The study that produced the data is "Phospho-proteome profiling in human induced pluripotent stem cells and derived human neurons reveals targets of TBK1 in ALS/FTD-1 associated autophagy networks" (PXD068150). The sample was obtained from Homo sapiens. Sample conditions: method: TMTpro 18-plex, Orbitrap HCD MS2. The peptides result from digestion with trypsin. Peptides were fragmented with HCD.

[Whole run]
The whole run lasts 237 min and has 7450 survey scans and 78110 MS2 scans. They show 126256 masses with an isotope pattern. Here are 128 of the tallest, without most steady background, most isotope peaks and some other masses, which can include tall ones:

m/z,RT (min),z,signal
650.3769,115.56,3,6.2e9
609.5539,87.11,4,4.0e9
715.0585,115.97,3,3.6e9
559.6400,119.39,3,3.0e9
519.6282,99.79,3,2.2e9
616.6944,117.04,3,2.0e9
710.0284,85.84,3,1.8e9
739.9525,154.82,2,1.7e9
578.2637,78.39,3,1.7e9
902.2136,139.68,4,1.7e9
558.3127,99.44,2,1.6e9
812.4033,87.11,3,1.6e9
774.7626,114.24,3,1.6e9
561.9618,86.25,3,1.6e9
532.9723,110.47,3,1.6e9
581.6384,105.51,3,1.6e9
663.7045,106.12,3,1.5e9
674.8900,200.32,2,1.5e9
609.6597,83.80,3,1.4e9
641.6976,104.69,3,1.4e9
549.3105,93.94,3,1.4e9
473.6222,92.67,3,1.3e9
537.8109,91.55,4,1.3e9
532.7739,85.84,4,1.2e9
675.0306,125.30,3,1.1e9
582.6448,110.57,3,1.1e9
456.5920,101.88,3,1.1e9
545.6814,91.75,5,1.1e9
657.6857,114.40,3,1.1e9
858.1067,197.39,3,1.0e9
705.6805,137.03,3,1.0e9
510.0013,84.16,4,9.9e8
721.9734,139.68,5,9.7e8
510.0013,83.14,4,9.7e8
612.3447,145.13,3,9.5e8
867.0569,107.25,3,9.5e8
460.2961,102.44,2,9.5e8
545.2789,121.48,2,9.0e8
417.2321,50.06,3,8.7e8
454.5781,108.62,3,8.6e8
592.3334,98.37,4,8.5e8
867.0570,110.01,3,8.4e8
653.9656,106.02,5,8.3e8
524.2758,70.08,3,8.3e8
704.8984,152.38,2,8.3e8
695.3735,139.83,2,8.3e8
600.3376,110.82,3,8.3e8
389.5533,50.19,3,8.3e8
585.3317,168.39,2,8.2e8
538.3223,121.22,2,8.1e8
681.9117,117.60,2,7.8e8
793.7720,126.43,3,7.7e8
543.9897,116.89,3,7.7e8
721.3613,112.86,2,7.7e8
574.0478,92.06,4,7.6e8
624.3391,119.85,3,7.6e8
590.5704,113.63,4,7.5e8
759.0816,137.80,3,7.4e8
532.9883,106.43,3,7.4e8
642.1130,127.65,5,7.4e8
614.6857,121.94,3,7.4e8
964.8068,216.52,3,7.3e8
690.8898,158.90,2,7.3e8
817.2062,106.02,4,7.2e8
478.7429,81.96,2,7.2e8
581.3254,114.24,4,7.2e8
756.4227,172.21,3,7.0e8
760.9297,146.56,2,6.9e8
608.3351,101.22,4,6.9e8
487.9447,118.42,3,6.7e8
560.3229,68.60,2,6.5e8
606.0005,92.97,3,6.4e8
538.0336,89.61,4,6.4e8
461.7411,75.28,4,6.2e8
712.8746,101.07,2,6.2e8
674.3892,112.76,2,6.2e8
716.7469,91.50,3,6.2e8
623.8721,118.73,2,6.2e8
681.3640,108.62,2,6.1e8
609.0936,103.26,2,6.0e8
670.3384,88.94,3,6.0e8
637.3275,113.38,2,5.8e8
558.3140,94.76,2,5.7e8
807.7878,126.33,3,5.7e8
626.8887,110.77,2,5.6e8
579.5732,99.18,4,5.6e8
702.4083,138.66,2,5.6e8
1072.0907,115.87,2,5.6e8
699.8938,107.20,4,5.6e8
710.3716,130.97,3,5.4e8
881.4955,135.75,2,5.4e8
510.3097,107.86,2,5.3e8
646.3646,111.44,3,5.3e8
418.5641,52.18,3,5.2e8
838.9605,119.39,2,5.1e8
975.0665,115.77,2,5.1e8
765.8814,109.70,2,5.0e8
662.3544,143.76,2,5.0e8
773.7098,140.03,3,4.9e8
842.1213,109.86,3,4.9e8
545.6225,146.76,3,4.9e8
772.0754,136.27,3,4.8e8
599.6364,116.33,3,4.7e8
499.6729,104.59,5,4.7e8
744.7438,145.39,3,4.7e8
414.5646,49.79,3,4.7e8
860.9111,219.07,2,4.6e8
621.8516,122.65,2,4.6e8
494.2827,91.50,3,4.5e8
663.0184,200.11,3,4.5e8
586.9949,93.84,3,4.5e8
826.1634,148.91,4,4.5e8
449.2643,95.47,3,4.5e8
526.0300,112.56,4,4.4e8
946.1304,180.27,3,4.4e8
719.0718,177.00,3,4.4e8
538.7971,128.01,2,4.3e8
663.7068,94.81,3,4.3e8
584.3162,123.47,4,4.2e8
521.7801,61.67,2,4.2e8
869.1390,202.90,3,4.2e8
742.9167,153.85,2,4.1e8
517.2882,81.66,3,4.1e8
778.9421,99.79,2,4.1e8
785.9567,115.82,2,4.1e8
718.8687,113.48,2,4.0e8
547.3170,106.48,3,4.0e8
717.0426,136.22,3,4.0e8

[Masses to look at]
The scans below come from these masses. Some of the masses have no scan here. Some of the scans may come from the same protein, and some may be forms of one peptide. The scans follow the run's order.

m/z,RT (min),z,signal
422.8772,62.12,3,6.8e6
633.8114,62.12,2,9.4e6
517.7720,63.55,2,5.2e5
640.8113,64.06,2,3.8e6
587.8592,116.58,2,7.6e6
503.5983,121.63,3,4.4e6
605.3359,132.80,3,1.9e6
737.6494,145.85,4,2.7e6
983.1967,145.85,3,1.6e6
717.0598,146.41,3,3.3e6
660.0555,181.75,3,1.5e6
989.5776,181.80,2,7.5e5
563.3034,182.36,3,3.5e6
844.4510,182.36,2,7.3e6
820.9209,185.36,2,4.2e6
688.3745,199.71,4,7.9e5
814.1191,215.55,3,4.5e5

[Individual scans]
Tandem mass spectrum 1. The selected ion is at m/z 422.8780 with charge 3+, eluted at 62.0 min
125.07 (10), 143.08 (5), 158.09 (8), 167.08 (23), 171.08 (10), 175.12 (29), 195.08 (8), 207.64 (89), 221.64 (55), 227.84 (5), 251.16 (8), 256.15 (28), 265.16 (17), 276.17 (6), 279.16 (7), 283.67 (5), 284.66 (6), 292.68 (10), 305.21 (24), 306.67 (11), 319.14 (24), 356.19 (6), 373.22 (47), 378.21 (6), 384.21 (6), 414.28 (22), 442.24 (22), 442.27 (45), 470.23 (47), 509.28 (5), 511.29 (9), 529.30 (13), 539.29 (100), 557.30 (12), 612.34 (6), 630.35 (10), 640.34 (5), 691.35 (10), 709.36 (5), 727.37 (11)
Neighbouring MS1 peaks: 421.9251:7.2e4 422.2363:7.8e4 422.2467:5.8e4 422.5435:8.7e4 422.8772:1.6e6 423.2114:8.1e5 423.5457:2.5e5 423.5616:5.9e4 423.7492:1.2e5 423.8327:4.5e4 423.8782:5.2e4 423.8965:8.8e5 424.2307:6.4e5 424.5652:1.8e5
Leading candidate: [TMTpro]-HSTPS[Phospho]PTR
Confidence in the match: fairly confident, 85%
Next best: [TMTpro]-HST[Phospho]PSPTR [doubtful, 10%]
Too few site-determining ions to place the modification firmly.
Ion assignments (best match): y1+ at 175.12; y2+ at 276.17; y3+ at 373.22; y5++ at 319.14; b1+ at 442.27; b1++ at 221.64; b2+ at 529.30; b2++ at 265.16; b3+ at 630.35; y1-NH3+ at 158.09; y3-NH3+ at 356.19; y4-H3PO4+ at 442.24; y5-H3PO4+ at 539.29; y6-H3PO4+ at 640.34; y7-H3PO4+ at 727.37; b2-H2O+ at 511.29; b2-H2O++ at 256.15; b3-H2O+ at 612.34; b3-H2O++ at 306.67; a1+ at 414.28; intact tag at 305.21

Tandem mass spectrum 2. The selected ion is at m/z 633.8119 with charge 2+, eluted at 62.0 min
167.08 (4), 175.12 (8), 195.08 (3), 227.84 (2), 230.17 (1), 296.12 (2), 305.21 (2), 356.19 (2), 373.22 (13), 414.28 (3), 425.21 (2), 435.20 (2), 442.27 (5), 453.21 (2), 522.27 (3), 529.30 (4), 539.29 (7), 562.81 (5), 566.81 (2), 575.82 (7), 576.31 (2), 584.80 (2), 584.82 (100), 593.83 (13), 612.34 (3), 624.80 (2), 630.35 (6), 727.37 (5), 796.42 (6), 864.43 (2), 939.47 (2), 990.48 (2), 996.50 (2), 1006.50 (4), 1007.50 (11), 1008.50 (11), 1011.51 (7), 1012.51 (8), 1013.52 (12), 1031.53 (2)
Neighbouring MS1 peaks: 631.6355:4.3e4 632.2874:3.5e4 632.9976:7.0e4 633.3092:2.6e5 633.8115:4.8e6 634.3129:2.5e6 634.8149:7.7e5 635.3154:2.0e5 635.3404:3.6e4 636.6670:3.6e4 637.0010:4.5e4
The same neutral mass as scan 1, at another charge and at about the same time. Shared peaks include scan 1's b1+, b2+, b3+, y1+ and y3+.
Leading candidate: [TMTpro]-HSTPS[Phospho]PTR
Confidence in the match: confident, 99%
Ion assignments: y1+ at 175.12; y3+ at 373.22; b1+ at 442.27; b2+ at 529.30; b3+ at 630.35; y3-NH3+ at 356.19; y5-H3PO4+ at 539.29; y7-H3PO4+ at 727.37; b3-H2O+ at 612.34; b5-H3PO4+ at 796.42; a1+ at 414.28; p-H3PO4++ at 584.82; p-H2O++ at 624.80; intact tag at 305.21

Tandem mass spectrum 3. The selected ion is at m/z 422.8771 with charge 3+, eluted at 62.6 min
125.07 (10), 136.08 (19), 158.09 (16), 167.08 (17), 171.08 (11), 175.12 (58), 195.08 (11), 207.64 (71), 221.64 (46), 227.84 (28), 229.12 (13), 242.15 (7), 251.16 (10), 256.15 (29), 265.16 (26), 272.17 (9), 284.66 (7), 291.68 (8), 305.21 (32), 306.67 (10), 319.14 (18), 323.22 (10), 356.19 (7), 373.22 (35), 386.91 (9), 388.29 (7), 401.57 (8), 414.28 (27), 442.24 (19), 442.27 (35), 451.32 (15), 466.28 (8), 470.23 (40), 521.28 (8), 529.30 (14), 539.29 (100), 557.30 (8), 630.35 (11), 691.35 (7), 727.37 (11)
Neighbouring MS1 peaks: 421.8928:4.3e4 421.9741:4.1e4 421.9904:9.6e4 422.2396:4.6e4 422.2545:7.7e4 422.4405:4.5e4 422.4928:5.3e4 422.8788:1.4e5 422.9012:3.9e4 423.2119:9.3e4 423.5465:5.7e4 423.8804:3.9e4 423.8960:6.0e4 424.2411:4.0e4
Same neutral mass as scan 2, in a different charge state. Recurring here: that scan's b1+, b2+, b3+, y1+ and y3+.
Leading candidate: [TMTpro]-HSTPS[Phospho]PTR
Confidence in the match: fairly confident, 95%
Ion assignments: y1+ at 175.12; y3+ at 373.22; y5++ at 319.14; b1+ at 442.27; b1++ at 221.64; b2+ at 529.30; b2++ at 265.16; b3+ at 630.35; y1-NH3+ at 158.09; y3-NH3+ at 356.19; y4-H3PO4+ at 442.24; y5-H3PO4+ at 539.29; y7-H3PO4+ at 727.37; b2-H2O++ at 256.15; b3-H2O++ at 306.67; a1+ at 414.28; intact tag at 305.21

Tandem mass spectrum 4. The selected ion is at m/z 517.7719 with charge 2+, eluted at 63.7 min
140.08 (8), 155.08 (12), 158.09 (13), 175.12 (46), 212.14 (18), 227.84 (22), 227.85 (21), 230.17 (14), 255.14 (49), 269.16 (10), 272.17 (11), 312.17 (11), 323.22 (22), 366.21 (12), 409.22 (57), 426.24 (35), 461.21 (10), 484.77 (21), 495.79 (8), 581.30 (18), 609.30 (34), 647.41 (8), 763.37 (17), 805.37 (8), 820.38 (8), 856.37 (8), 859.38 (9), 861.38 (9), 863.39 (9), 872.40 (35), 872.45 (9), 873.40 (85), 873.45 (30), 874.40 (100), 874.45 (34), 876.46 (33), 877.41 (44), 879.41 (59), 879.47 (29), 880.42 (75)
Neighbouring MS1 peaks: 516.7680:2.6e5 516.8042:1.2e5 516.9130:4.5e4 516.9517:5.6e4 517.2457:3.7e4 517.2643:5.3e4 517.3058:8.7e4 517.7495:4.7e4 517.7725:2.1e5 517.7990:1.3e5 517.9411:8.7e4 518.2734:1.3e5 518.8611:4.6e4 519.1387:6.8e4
Leading candidate: [TMTpro]-GSC[Carbamidomethyl]PGPR
Confidence in the match: fairly confident, 85%
Ion assignments: y1+ at 175.12; y2+ at 272.17; y4+ at 426.24; b3+ at 609.30; b5+ at 763.37; y1-NH3+ at 158.09; y2-NH3+ at 255.14; y3-NH3+ at 312.17; y4-NH3+ at 409.22; a3+ at 581.30

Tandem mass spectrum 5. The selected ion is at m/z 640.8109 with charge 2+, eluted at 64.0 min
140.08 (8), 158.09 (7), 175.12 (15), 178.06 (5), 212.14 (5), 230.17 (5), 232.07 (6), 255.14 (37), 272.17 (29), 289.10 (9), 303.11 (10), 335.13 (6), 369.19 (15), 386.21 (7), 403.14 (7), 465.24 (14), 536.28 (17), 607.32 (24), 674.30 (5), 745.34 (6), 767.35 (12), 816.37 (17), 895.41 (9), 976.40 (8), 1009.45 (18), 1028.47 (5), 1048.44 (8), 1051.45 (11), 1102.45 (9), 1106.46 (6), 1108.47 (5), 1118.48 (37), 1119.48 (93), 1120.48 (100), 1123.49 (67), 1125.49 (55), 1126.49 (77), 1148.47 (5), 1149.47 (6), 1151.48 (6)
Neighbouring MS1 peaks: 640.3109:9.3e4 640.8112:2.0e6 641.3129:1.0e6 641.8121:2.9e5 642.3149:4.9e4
Leading candidate: [TMTpro]-C[Carbamidomethyl]AAC[Carbamidomethyl]QNPR
Confidence in the match: confident, 99%
Ion assignments: y1+ at 175.12; y2+ at 272.17; y3+ at 386.21; y5+ at 674.30; y6+ at 745.34; y7+ at 816.37; b1+ at 465.24; b2+ at 536.28; b3+ at 607.32; b4+ at 767.35; b5+ at 895.41; b6+ at 1009.45; y1-NH3+ at 158.09; y2-NH3+ at 255.14; y3-NH3+ at 369.19; internal-AAC[Carbamidomethyl] at 303.11; internal-C[Carbamidomethyl]QN at 403.14

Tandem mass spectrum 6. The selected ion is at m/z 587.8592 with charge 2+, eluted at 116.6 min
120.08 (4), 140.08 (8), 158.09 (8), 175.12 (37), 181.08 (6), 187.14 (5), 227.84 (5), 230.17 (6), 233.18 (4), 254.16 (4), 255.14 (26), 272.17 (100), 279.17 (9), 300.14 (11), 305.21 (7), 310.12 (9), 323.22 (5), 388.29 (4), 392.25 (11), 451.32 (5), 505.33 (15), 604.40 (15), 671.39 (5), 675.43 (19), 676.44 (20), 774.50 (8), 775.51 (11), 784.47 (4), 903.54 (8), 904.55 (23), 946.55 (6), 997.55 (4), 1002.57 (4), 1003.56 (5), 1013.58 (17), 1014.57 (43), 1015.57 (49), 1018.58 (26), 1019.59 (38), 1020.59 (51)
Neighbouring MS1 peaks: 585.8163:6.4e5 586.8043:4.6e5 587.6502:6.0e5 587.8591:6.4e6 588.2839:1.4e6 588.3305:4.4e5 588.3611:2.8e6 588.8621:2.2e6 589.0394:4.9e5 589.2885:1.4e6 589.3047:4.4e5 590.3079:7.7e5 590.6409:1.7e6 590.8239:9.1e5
Leading candidate: [TMTpro]-SIVAVEPR
Confidence in the match: confident, 99%
Ion assignments: y1+ at 175.12; y2+ at 272.17; b1+ at 392.25; b2+ at 505.33; b3+ at 604.40; b4+ at 675.43; b5+ at 774.50; b6+ at 903.54; y1-NH3+ at 158.09; y2-H2O+ at 254.16; y2-NH3+ at 255.14; intact tag at 305.21

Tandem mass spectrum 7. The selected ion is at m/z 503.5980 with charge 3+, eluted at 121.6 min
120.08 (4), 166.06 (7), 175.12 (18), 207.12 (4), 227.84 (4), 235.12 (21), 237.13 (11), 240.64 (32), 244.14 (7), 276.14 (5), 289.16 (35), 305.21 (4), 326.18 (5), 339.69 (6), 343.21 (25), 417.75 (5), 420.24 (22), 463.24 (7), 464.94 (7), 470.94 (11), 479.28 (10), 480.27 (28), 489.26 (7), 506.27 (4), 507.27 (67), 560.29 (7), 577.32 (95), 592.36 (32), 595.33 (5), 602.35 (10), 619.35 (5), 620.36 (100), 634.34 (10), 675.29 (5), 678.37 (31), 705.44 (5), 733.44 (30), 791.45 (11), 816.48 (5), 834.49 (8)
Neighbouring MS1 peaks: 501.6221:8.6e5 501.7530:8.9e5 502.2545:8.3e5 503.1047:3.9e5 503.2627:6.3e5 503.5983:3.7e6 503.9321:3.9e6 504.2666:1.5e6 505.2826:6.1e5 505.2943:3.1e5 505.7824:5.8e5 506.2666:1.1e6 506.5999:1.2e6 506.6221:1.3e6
Leading candidate: [TMTpro]-DSLITPHVS[Phospho]R
Confidence in the match: confident, 99%
Ion assignments: y1+ at 175.12; y5+ at 675.29; b1+ at 420.24; b2+ at 507.27; b3+ at 620.36; b4+ at 733.44; b5+ at 834.49; y2-H3PO4+ at 244.14; y3-H3PO4+ at 343.21; y4-H3PO4+ at 480.27; y4-H3PO4++ at 240.64; y5-H3PO4+ at 577.32; y5-H3PO4++ at 289.16; y6-H3PO4+ at 678.37; y6-H3PO4++ at 339.69; y7-H3PO4+ at 791.45; b2-H2O+ at 489.26; b3-H2O+ at 602.35; b5-H2O+ at 816.48; a2+ at 479.28; a3+ at 592.36; a4+ at 705.44; p-H3PO4+++ at 470.94; internal-PH-CO at 207.12; internal-PH at 235.12; internal-HV at 237.13; intact tag at 305.21

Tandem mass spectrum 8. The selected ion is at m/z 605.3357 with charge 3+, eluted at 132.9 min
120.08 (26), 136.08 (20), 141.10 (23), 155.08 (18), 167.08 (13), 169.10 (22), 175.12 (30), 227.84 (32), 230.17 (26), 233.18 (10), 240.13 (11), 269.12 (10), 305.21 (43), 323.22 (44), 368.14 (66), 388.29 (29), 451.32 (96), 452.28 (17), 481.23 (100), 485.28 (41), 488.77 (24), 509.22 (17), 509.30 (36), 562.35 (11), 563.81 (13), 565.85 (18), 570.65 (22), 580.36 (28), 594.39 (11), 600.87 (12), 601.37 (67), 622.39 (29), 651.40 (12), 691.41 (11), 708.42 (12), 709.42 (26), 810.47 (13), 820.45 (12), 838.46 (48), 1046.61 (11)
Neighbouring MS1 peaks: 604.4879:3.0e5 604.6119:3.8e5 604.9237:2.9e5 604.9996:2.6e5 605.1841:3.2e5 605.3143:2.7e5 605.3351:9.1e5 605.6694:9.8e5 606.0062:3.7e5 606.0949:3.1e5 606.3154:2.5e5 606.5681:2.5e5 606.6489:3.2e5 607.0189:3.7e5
Leading candidate: [TMTpro]-FGISEPGNQEK[TMTpro]
Confidence in the match: confident, 99%
Ion assignments: y1+ at 451.32; y2+ at 580.36; y3+ at 708.42; y6++ at 488.77; b1+ at 452.28; b2+ at 509.30; b3+ at 622.39; b4+ at 709.42; b5+ at 838.46; y2-H2O+ at 562.35; b4-H2O+ at 691.41; b5-H2O+ at 820.45; a3+ at 594.39; a5+ at 810.47; internal-PGN at 269.12; imm(F) at 120.08; intact tag at 305.21

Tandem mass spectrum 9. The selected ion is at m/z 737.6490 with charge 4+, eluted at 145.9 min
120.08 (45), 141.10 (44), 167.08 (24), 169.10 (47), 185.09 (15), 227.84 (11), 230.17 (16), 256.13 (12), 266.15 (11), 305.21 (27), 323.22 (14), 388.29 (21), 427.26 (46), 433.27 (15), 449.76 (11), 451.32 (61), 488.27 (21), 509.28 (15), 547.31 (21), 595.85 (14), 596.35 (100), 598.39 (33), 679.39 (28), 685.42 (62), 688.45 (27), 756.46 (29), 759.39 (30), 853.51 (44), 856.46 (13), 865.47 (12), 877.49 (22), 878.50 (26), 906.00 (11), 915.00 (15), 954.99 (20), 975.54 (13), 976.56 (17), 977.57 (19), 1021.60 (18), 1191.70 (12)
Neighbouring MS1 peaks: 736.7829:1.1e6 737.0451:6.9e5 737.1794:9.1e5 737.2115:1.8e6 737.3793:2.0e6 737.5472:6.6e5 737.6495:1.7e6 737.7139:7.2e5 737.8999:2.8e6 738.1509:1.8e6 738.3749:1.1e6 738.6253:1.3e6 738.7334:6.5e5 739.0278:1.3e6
Leading candidate: [TMTpro]-QNPDK[TMTpro]PS[Phospho]PSTSVPAPASFK[TMTpro]
Confidence in the match: fairly confident, 95%
Ion assignments: y1+ at 451.32; y2+ at 598.39; y3+ at 685.42; y4+ at 756.46; y5+ at 853.51; y5++ at 427.26; y7+ at 1021.60; b1+ at 433.27; b2+ at 547.31; b4+ at 759.39; b5+ at 1191.70; b5++ at 596.35; b7-H3PO4++ at 679.39; b11-H3PO4++ at 865.47; b12-H3PO4++ at 915.00; b12-H2O++ at 954.99; internal-PA-CO at 141.10; internal-PS-H2O at 167.08; internal-PA at 169.10; internal-PS at 185.09; internal-PAS at 256.13; internal-PAP at 266.15; imm(F) at 120.08; intact tag at 305.21

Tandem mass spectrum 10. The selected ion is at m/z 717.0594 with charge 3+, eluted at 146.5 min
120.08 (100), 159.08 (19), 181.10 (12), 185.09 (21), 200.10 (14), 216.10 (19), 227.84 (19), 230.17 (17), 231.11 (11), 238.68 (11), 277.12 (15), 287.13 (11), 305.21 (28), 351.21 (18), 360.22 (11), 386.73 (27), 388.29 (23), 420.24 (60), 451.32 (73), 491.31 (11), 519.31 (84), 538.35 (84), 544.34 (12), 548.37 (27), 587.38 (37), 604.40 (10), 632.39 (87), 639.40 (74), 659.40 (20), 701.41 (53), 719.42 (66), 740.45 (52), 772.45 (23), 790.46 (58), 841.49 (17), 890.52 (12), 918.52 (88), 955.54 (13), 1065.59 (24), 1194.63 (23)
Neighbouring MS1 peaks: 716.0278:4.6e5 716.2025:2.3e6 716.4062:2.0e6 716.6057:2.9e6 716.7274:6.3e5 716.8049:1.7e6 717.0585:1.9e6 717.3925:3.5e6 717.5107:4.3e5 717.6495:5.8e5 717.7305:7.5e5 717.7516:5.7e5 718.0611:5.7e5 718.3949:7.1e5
Leading candidate: [TMTpro]-DVISAQFENTTTSK[TMTpro]
Confidence in the match: confident, 99%
Ion assignments: y1+ at 451.32; y2+ at 538.35; y3+ at 639.40; y4+ at 740.45; y5+ at 841.49; y6+ at 955.54; b1+ at 420.24; b2+ at 519.31; b3+ at 632.39; b4+ at 719.42; b5+ at 790.46; b6+ at 918.52; b7+ at 1065.59; b8+ at 1194.63; b4-H2O+ at 701.41; b5-H2O+ at 772.45; a2+ at 491.31; a3+ at 604.40; a6+ at 890.52; internal-SA at 159.08; internal-AQ at 200.10; internal-NT at 216.10; internal-FE at 277.12; internal-SAQ at 287.13; imm(F) at 120.08; intact tag at 305.21

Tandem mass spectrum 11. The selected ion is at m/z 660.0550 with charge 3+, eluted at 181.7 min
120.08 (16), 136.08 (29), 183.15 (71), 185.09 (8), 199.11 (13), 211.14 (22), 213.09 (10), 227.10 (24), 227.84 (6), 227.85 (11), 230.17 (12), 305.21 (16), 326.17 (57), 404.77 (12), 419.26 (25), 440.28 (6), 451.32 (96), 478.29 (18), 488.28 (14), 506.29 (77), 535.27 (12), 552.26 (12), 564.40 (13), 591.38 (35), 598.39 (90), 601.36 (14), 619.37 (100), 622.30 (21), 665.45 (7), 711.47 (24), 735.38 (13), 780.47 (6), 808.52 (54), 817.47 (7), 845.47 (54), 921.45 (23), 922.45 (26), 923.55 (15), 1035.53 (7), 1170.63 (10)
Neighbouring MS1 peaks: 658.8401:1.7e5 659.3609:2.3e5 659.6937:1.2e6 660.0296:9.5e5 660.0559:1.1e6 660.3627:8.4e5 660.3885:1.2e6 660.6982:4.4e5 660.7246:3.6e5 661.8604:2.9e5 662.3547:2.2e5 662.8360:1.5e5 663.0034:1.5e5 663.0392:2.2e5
Leading candidate: [TMTpro]-NSIPEPIDPLFK[TMTpro]
Confidence in the match: confident, 99%
Ion assignments: y1+ at 451.32; y2+ at 598.39; y3+ at 711.47; y4+ at 808.52; y4++ at 404.77; y5+ at 923.55; b1+ at 419.26; b2+ at 506.29; b3+ at 619.37; b5+ at 845.47; b8+ at 1170.63; b2-H2O+ at 488.28; b3-H2O+ at 601.36; a2+ at 478.29; a3+ at 591.38; a5+ at 817.47; internal-IP-CO at 183.15; internal-DP-CO at 185.09; internal-PE-CO at 199.11; internal-IP at 211.14; internal-DP at 213.09; internal-PE at 227.10; internal-PID at 326.17; internal-PEPID at 552.26; imm(F) at 120.08; intact tag at 305.21
Likely interfering peptide: [TMTpro]-DDSIEGIYDTLK[TMTpro], charge 3, m/z 659.69; its peaks: b2+ at 535.27; y2+ at 564.40; b3+ at 622.30; y3+ at 665.45; b4+ at 735.38; y4+ at 780.47; b6+ at 921.45

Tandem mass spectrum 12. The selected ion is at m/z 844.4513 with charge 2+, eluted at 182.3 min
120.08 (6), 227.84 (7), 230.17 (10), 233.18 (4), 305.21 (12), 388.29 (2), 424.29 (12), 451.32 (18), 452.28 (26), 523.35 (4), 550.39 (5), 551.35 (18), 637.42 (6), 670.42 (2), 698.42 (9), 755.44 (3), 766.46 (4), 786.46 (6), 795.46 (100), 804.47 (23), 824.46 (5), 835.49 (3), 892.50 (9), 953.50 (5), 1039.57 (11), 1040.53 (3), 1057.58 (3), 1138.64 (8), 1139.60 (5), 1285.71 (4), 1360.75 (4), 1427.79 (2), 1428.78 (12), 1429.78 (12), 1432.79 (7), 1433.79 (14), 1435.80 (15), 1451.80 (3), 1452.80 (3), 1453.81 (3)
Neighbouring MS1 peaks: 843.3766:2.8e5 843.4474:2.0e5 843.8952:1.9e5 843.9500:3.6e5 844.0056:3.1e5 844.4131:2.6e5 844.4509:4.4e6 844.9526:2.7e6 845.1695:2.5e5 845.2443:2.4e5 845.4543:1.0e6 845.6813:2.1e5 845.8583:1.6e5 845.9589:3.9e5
Leading candidate: [TMTpro]-FVFGS[Phospho]ESVK[TMTpro]
Confidence in the match: confident, 99%
Ion assignments: y1+ at 451.32; y2+ at 550.39; y3+ at 637.42; y4+ at 766.46; b1+ at 452.28; b2+ at 551.35; b3+ at 698.42; b4+ at 755.44; y5-H3PO4+ at 835.49; y6-H3PO4+ at 892.50; y7-H3PO4+ at 1039.57; y8-H3PO4+ at 1138.64; b5-H3PO4+ at 824.46; b6-H3PO4+ at 953.50; b7-H3PO4+ at 1040.53; b8-H3PO4+ at 1139.60; a1+ at 424.29; a2+ at 523.35; a3+ at 670.42; p-H3PO4++ at 795.46; imm(F) at 120.08; intact tag at 305.21

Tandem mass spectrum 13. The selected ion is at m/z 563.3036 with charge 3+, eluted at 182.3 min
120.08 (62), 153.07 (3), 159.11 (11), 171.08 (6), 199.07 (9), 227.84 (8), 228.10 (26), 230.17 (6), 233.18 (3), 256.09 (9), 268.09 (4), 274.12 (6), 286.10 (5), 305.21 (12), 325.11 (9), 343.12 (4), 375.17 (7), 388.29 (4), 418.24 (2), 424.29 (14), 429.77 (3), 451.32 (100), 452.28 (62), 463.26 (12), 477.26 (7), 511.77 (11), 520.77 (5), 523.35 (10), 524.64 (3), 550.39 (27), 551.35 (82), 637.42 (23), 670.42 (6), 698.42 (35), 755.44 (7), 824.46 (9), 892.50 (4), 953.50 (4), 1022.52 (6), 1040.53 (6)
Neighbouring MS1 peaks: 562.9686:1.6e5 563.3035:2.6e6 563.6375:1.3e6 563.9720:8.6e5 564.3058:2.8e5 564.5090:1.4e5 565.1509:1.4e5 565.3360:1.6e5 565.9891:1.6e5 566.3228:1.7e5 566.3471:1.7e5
The same neutral mass as scan 12, in a different charge state and at about the same time. Shared peaks include that scan's b1+, b2+, b3+, b4+, y1+, y2+ and y3+.
Leading candidate: [TMTpro]-FVFGS[Phospho]ESVK[TMTpro]
Confidence in the match: confident, 99%
Ion assignments: y1+ at 451.32; y2+ at 550.39; y3+ at 637.42; b1+ at 452.28; b2+ at 551.35; b3+ at 698.42; b4+ at 755.44; y5-H3PO4++ at 418.24; y6-H3PO4+ at 892.50; b5-H3PO4+ at 824.46; b6-H3PO4+ at 953.50; b7-H3PO4+ at 1040.53; a1+ at 424.29; a2+ at 523.35; a3+ at 670.42; imm(F) at 120.08; intact tag at 305.21

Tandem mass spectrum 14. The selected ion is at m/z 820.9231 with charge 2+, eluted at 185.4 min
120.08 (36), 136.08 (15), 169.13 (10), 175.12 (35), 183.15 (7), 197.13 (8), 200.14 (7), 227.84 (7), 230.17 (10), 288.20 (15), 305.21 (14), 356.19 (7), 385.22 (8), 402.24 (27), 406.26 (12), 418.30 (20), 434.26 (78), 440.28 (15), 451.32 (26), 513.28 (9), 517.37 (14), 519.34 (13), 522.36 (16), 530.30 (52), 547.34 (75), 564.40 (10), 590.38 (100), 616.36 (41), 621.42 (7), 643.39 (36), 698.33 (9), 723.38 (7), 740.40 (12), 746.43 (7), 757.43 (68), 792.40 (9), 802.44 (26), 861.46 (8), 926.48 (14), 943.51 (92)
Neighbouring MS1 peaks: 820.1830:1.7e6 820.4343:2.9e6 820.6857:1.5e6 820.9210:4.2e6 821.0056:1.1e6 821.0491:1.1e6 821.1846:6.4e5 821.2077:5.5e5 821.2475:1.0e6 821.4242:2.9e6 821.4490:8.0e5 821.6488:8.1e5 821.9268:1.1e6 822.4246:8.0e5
Leading candidate: [TMTpro]-EIC[Trioxidation]WNLQNIR
Confidence in the match: fairly confident, 90%
Ion assignments: y1+ at 175.12; y2+ at 288.20; y3+ at 402.24; y4+ at 530.30; y5+ at 643.39; y6+ at 757.43; y7+ at 943.51; b1+ at 434.26; b2+ at 547.34; b3+ at 698.33; y3-NH3+ at 385.22; y4-NH3+ at 513.28; y6-NH3+ at 740.40; y7-NH3+ at 926.48; a1+ at 406.26; a2+ at 519.34; internal-NLQ at 356.19; intact tag at 305.21

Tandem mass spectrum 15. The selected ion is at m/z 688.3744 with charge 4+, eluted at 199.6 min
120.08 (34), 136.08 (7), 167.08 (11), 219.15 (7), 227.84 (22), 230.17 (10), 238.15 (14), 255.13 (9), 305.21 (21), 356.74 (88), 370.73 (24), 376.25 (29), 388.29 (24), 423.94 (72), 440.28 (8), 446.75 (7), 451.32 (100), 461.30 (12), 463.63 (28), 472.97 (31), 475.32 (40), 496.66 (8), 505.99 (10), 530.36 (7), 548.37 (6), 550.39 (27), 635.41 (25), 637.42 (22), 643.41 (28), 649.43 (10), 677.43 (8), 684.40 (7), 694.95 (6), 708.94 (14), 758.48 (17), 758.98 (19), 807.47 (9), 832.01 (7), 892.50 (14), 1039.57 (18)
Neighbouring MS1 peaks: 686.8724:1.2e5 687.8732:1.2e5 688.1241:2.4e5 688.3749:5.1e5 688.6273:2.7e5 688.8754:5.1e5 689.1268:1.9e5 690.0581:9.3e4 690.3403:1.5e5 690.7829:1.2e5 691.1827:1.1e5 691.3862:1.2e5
Compared with scan 13, the neutral mass is about 1062.58 Da heavier. The peaks in common include that scan's y1+, y2+ and y3+.
Leading candidate: [TMTpro]-AVVS[Phospho]PPK[TMTpro]FVFGS[Phospho]ESVK[TMTpro]
Confidence in the match: confident, 98%
Ion assignments: y1+ at 451.32; y2+ at 550.39; y3+ at 637.42; b1+ at 376.25; b2+ at 475.32; b7++ at 684.40; b9++ at 807.47; y6-H3PO4+ at 892.50; y6-H3PO4++ at 446.75; y7-H3PO4+ at 1039.57; b4-H3PO4+ at 643.41; b7-H3PO4++ at 635.41; b8-H3PO4++ at 708.94; b9-H3PO4++ at 758.48; b10-H3PO4++ at 832.01; internal-PK[TMTpro] at 530.36; internal-PK[TMTpro]F at 677.43; imm(F) at 120.08; intact tag at 305.21; b9-H3PO4++ isotope at 758.98

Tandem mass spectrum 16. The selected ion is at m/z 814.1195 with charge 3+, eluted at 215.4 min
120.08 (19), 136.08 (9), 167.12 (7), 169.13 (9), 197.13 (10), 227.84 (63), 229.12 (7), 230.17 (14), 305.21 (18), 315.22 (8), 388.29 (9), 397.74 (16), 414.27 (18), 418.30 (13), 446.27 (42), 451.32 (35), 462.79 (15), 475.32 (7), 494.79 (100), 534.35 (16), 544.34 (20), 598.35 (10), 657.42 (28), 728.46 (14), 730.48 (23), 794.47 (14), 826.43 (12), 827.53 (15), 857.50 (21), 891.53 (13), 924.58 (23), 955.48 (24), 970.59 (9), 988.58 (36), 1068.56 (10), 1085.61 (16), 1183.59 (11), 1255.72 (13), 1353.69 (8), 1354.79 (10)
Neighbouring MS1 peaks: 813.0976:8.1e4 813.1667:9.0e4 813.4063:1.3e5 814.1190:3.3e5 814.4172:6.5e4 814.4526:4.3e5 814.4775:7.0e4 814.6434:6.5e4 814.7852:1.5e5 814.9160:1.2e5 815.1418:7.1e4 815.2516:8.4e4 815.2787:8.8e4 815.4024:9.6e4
Leading candidate: [TMTpro]-LGS[Phospho]IAEIDLGVPPPVM[Oxidation]K[TMTpro]
Confidence in the match: confident, 99%
Ion assignments: y1+ at 451.32; y2+ at 598.35; y4+ at 794.47; y4++ at 397.74; y5+ at 891.53; y5++ at 446.27; y6+ at 988.58; y6++ at 494.79; b1+ at 418.30; b2+ at 475.32; b5+ at 826.43; b6+ at 955.48; b7+ at 1068.56; b8+ at 1183.59; b10+ at 1353.69; y2-CH4SO+ at 534.35; y4-CH4SO+ at 730.48; y5-CH4SO+ at 827.53; y5-CH4SO++ at 414.27; y6-CH4SO+ at 924.58; y6-CH4SO++ at 462.79; b3-H3PO4+ at 544.34; b4-H3PO4+ at 657.42; b5-H3PO4+ at 728.46; b6-H3PO4+ at 857.50; b7-H3PO4+ at 970.59; b8-H3PO4+ at 1085.61; b10-H3PO4+ at 1255.72; b11-H3PO4+ at 1354.79; internal-VP-CO at 169.13; internal-VP at 197.13; internal-ID at 229.12; intact tag at 305.21

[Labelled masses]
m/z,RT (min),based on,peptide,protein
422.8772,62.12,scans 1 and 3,[TMTpro]-HSTPS[Phospho]PTR,RANBP2
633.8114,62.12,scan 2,[TMTpro]-HSTPS[Phospho]PTR,RANBP2
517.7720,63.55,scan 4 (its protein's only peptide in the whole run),[TMTpro]-GSC[Carbamidomethyl]PGPR,CDS1 (rests on one peptide)
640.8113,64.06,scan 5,[TMTpro]-C[Carbamidomethyl]AAC[Carbamidomethyl]QNPR,RANBP2
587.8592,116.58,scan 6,[TMTpro]-SIVAVEPR,ZMYM4
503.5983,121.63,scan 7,[TMTpro]-DSLITPHVS[Phospho]R,RANBP2 (or a close relative)
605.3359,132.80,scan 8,[TMTpro]-FGISEPGNQEK[TMTpro],RANBP2 (or a close relative)
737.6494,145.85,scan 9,[TMTpro]-QNPDK[TMTpro]PS[Phospho]PSTSVPAPASFK[TMTpro],RANBP2
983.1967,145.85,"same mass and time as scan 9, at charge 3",[TMTpro]-QNPDK[TMTpro]PS[Phospho]PSTSVPAPASFK[TMTpro],RANBP2
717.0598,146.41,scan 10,[TMTpro]-DVISAQFENTTTSK[TMTpro],ZMYM4
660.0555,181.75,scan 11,[TMTpro]-NSIPEPIDPLFK[TMTpro],RANBP2 (or a close relative)
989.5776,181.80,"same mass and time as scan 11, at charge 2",[TMTpro]-NSIPEPIDPLFK[TMTpro],RANBP2 (or a close relative)
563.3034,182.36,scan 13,[TMTpro]-FVFGS[Phospho]ESVK[TMTpro],RANBP2 (or a close relative)
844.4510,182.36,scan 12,[TMTpro]-FVFGS[Phospho]ESVK[TMTpro],RANBP2 (or a close relative)
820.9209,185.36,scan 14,[TMTpro]-EIC[Trioxidation]WNLQNIR,SRRT
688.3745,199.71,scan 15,[TMTpro]-AVVS[Phospho]PPK[TMTpro]FVFGS[Phospho]ESVK[TMTpro],RANBP2 (or a close relative)
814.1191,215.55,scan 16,[TMTpro]-LGS[Phospho]IAEIDLGVPPPVM[Oxidation]K[TMTpro],SRRT

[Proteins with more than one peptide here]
- Scans 1, 2, 3, 5, 7, 8, 9, 11, 12, 13 and 15: 8 peptides of E3 SUMO-protein ligase RanBP2 (RANBP2, P49792). These scans cover residues 620-631, 777-784, 1499-1506, 1567-1585, 1900-1910, 2446-2455 and 2507-2522 of its 3224 residues. 5 of the peptides could also come from a close relative.
- Scans 6 and 10: 2 peptides of Zinc finger MYM-type protein 4 (ZMYM4, Q5VZL5). These scans cover residues 401-414 and 1181-1188 of its 1548 residues.
- Scans 14 and 16: 2 peptides of Serrate RNA effector molecule homolog (SRRT, Q9BXP5). These scans cover residues 134-150 and 477-486 of its 876 residues.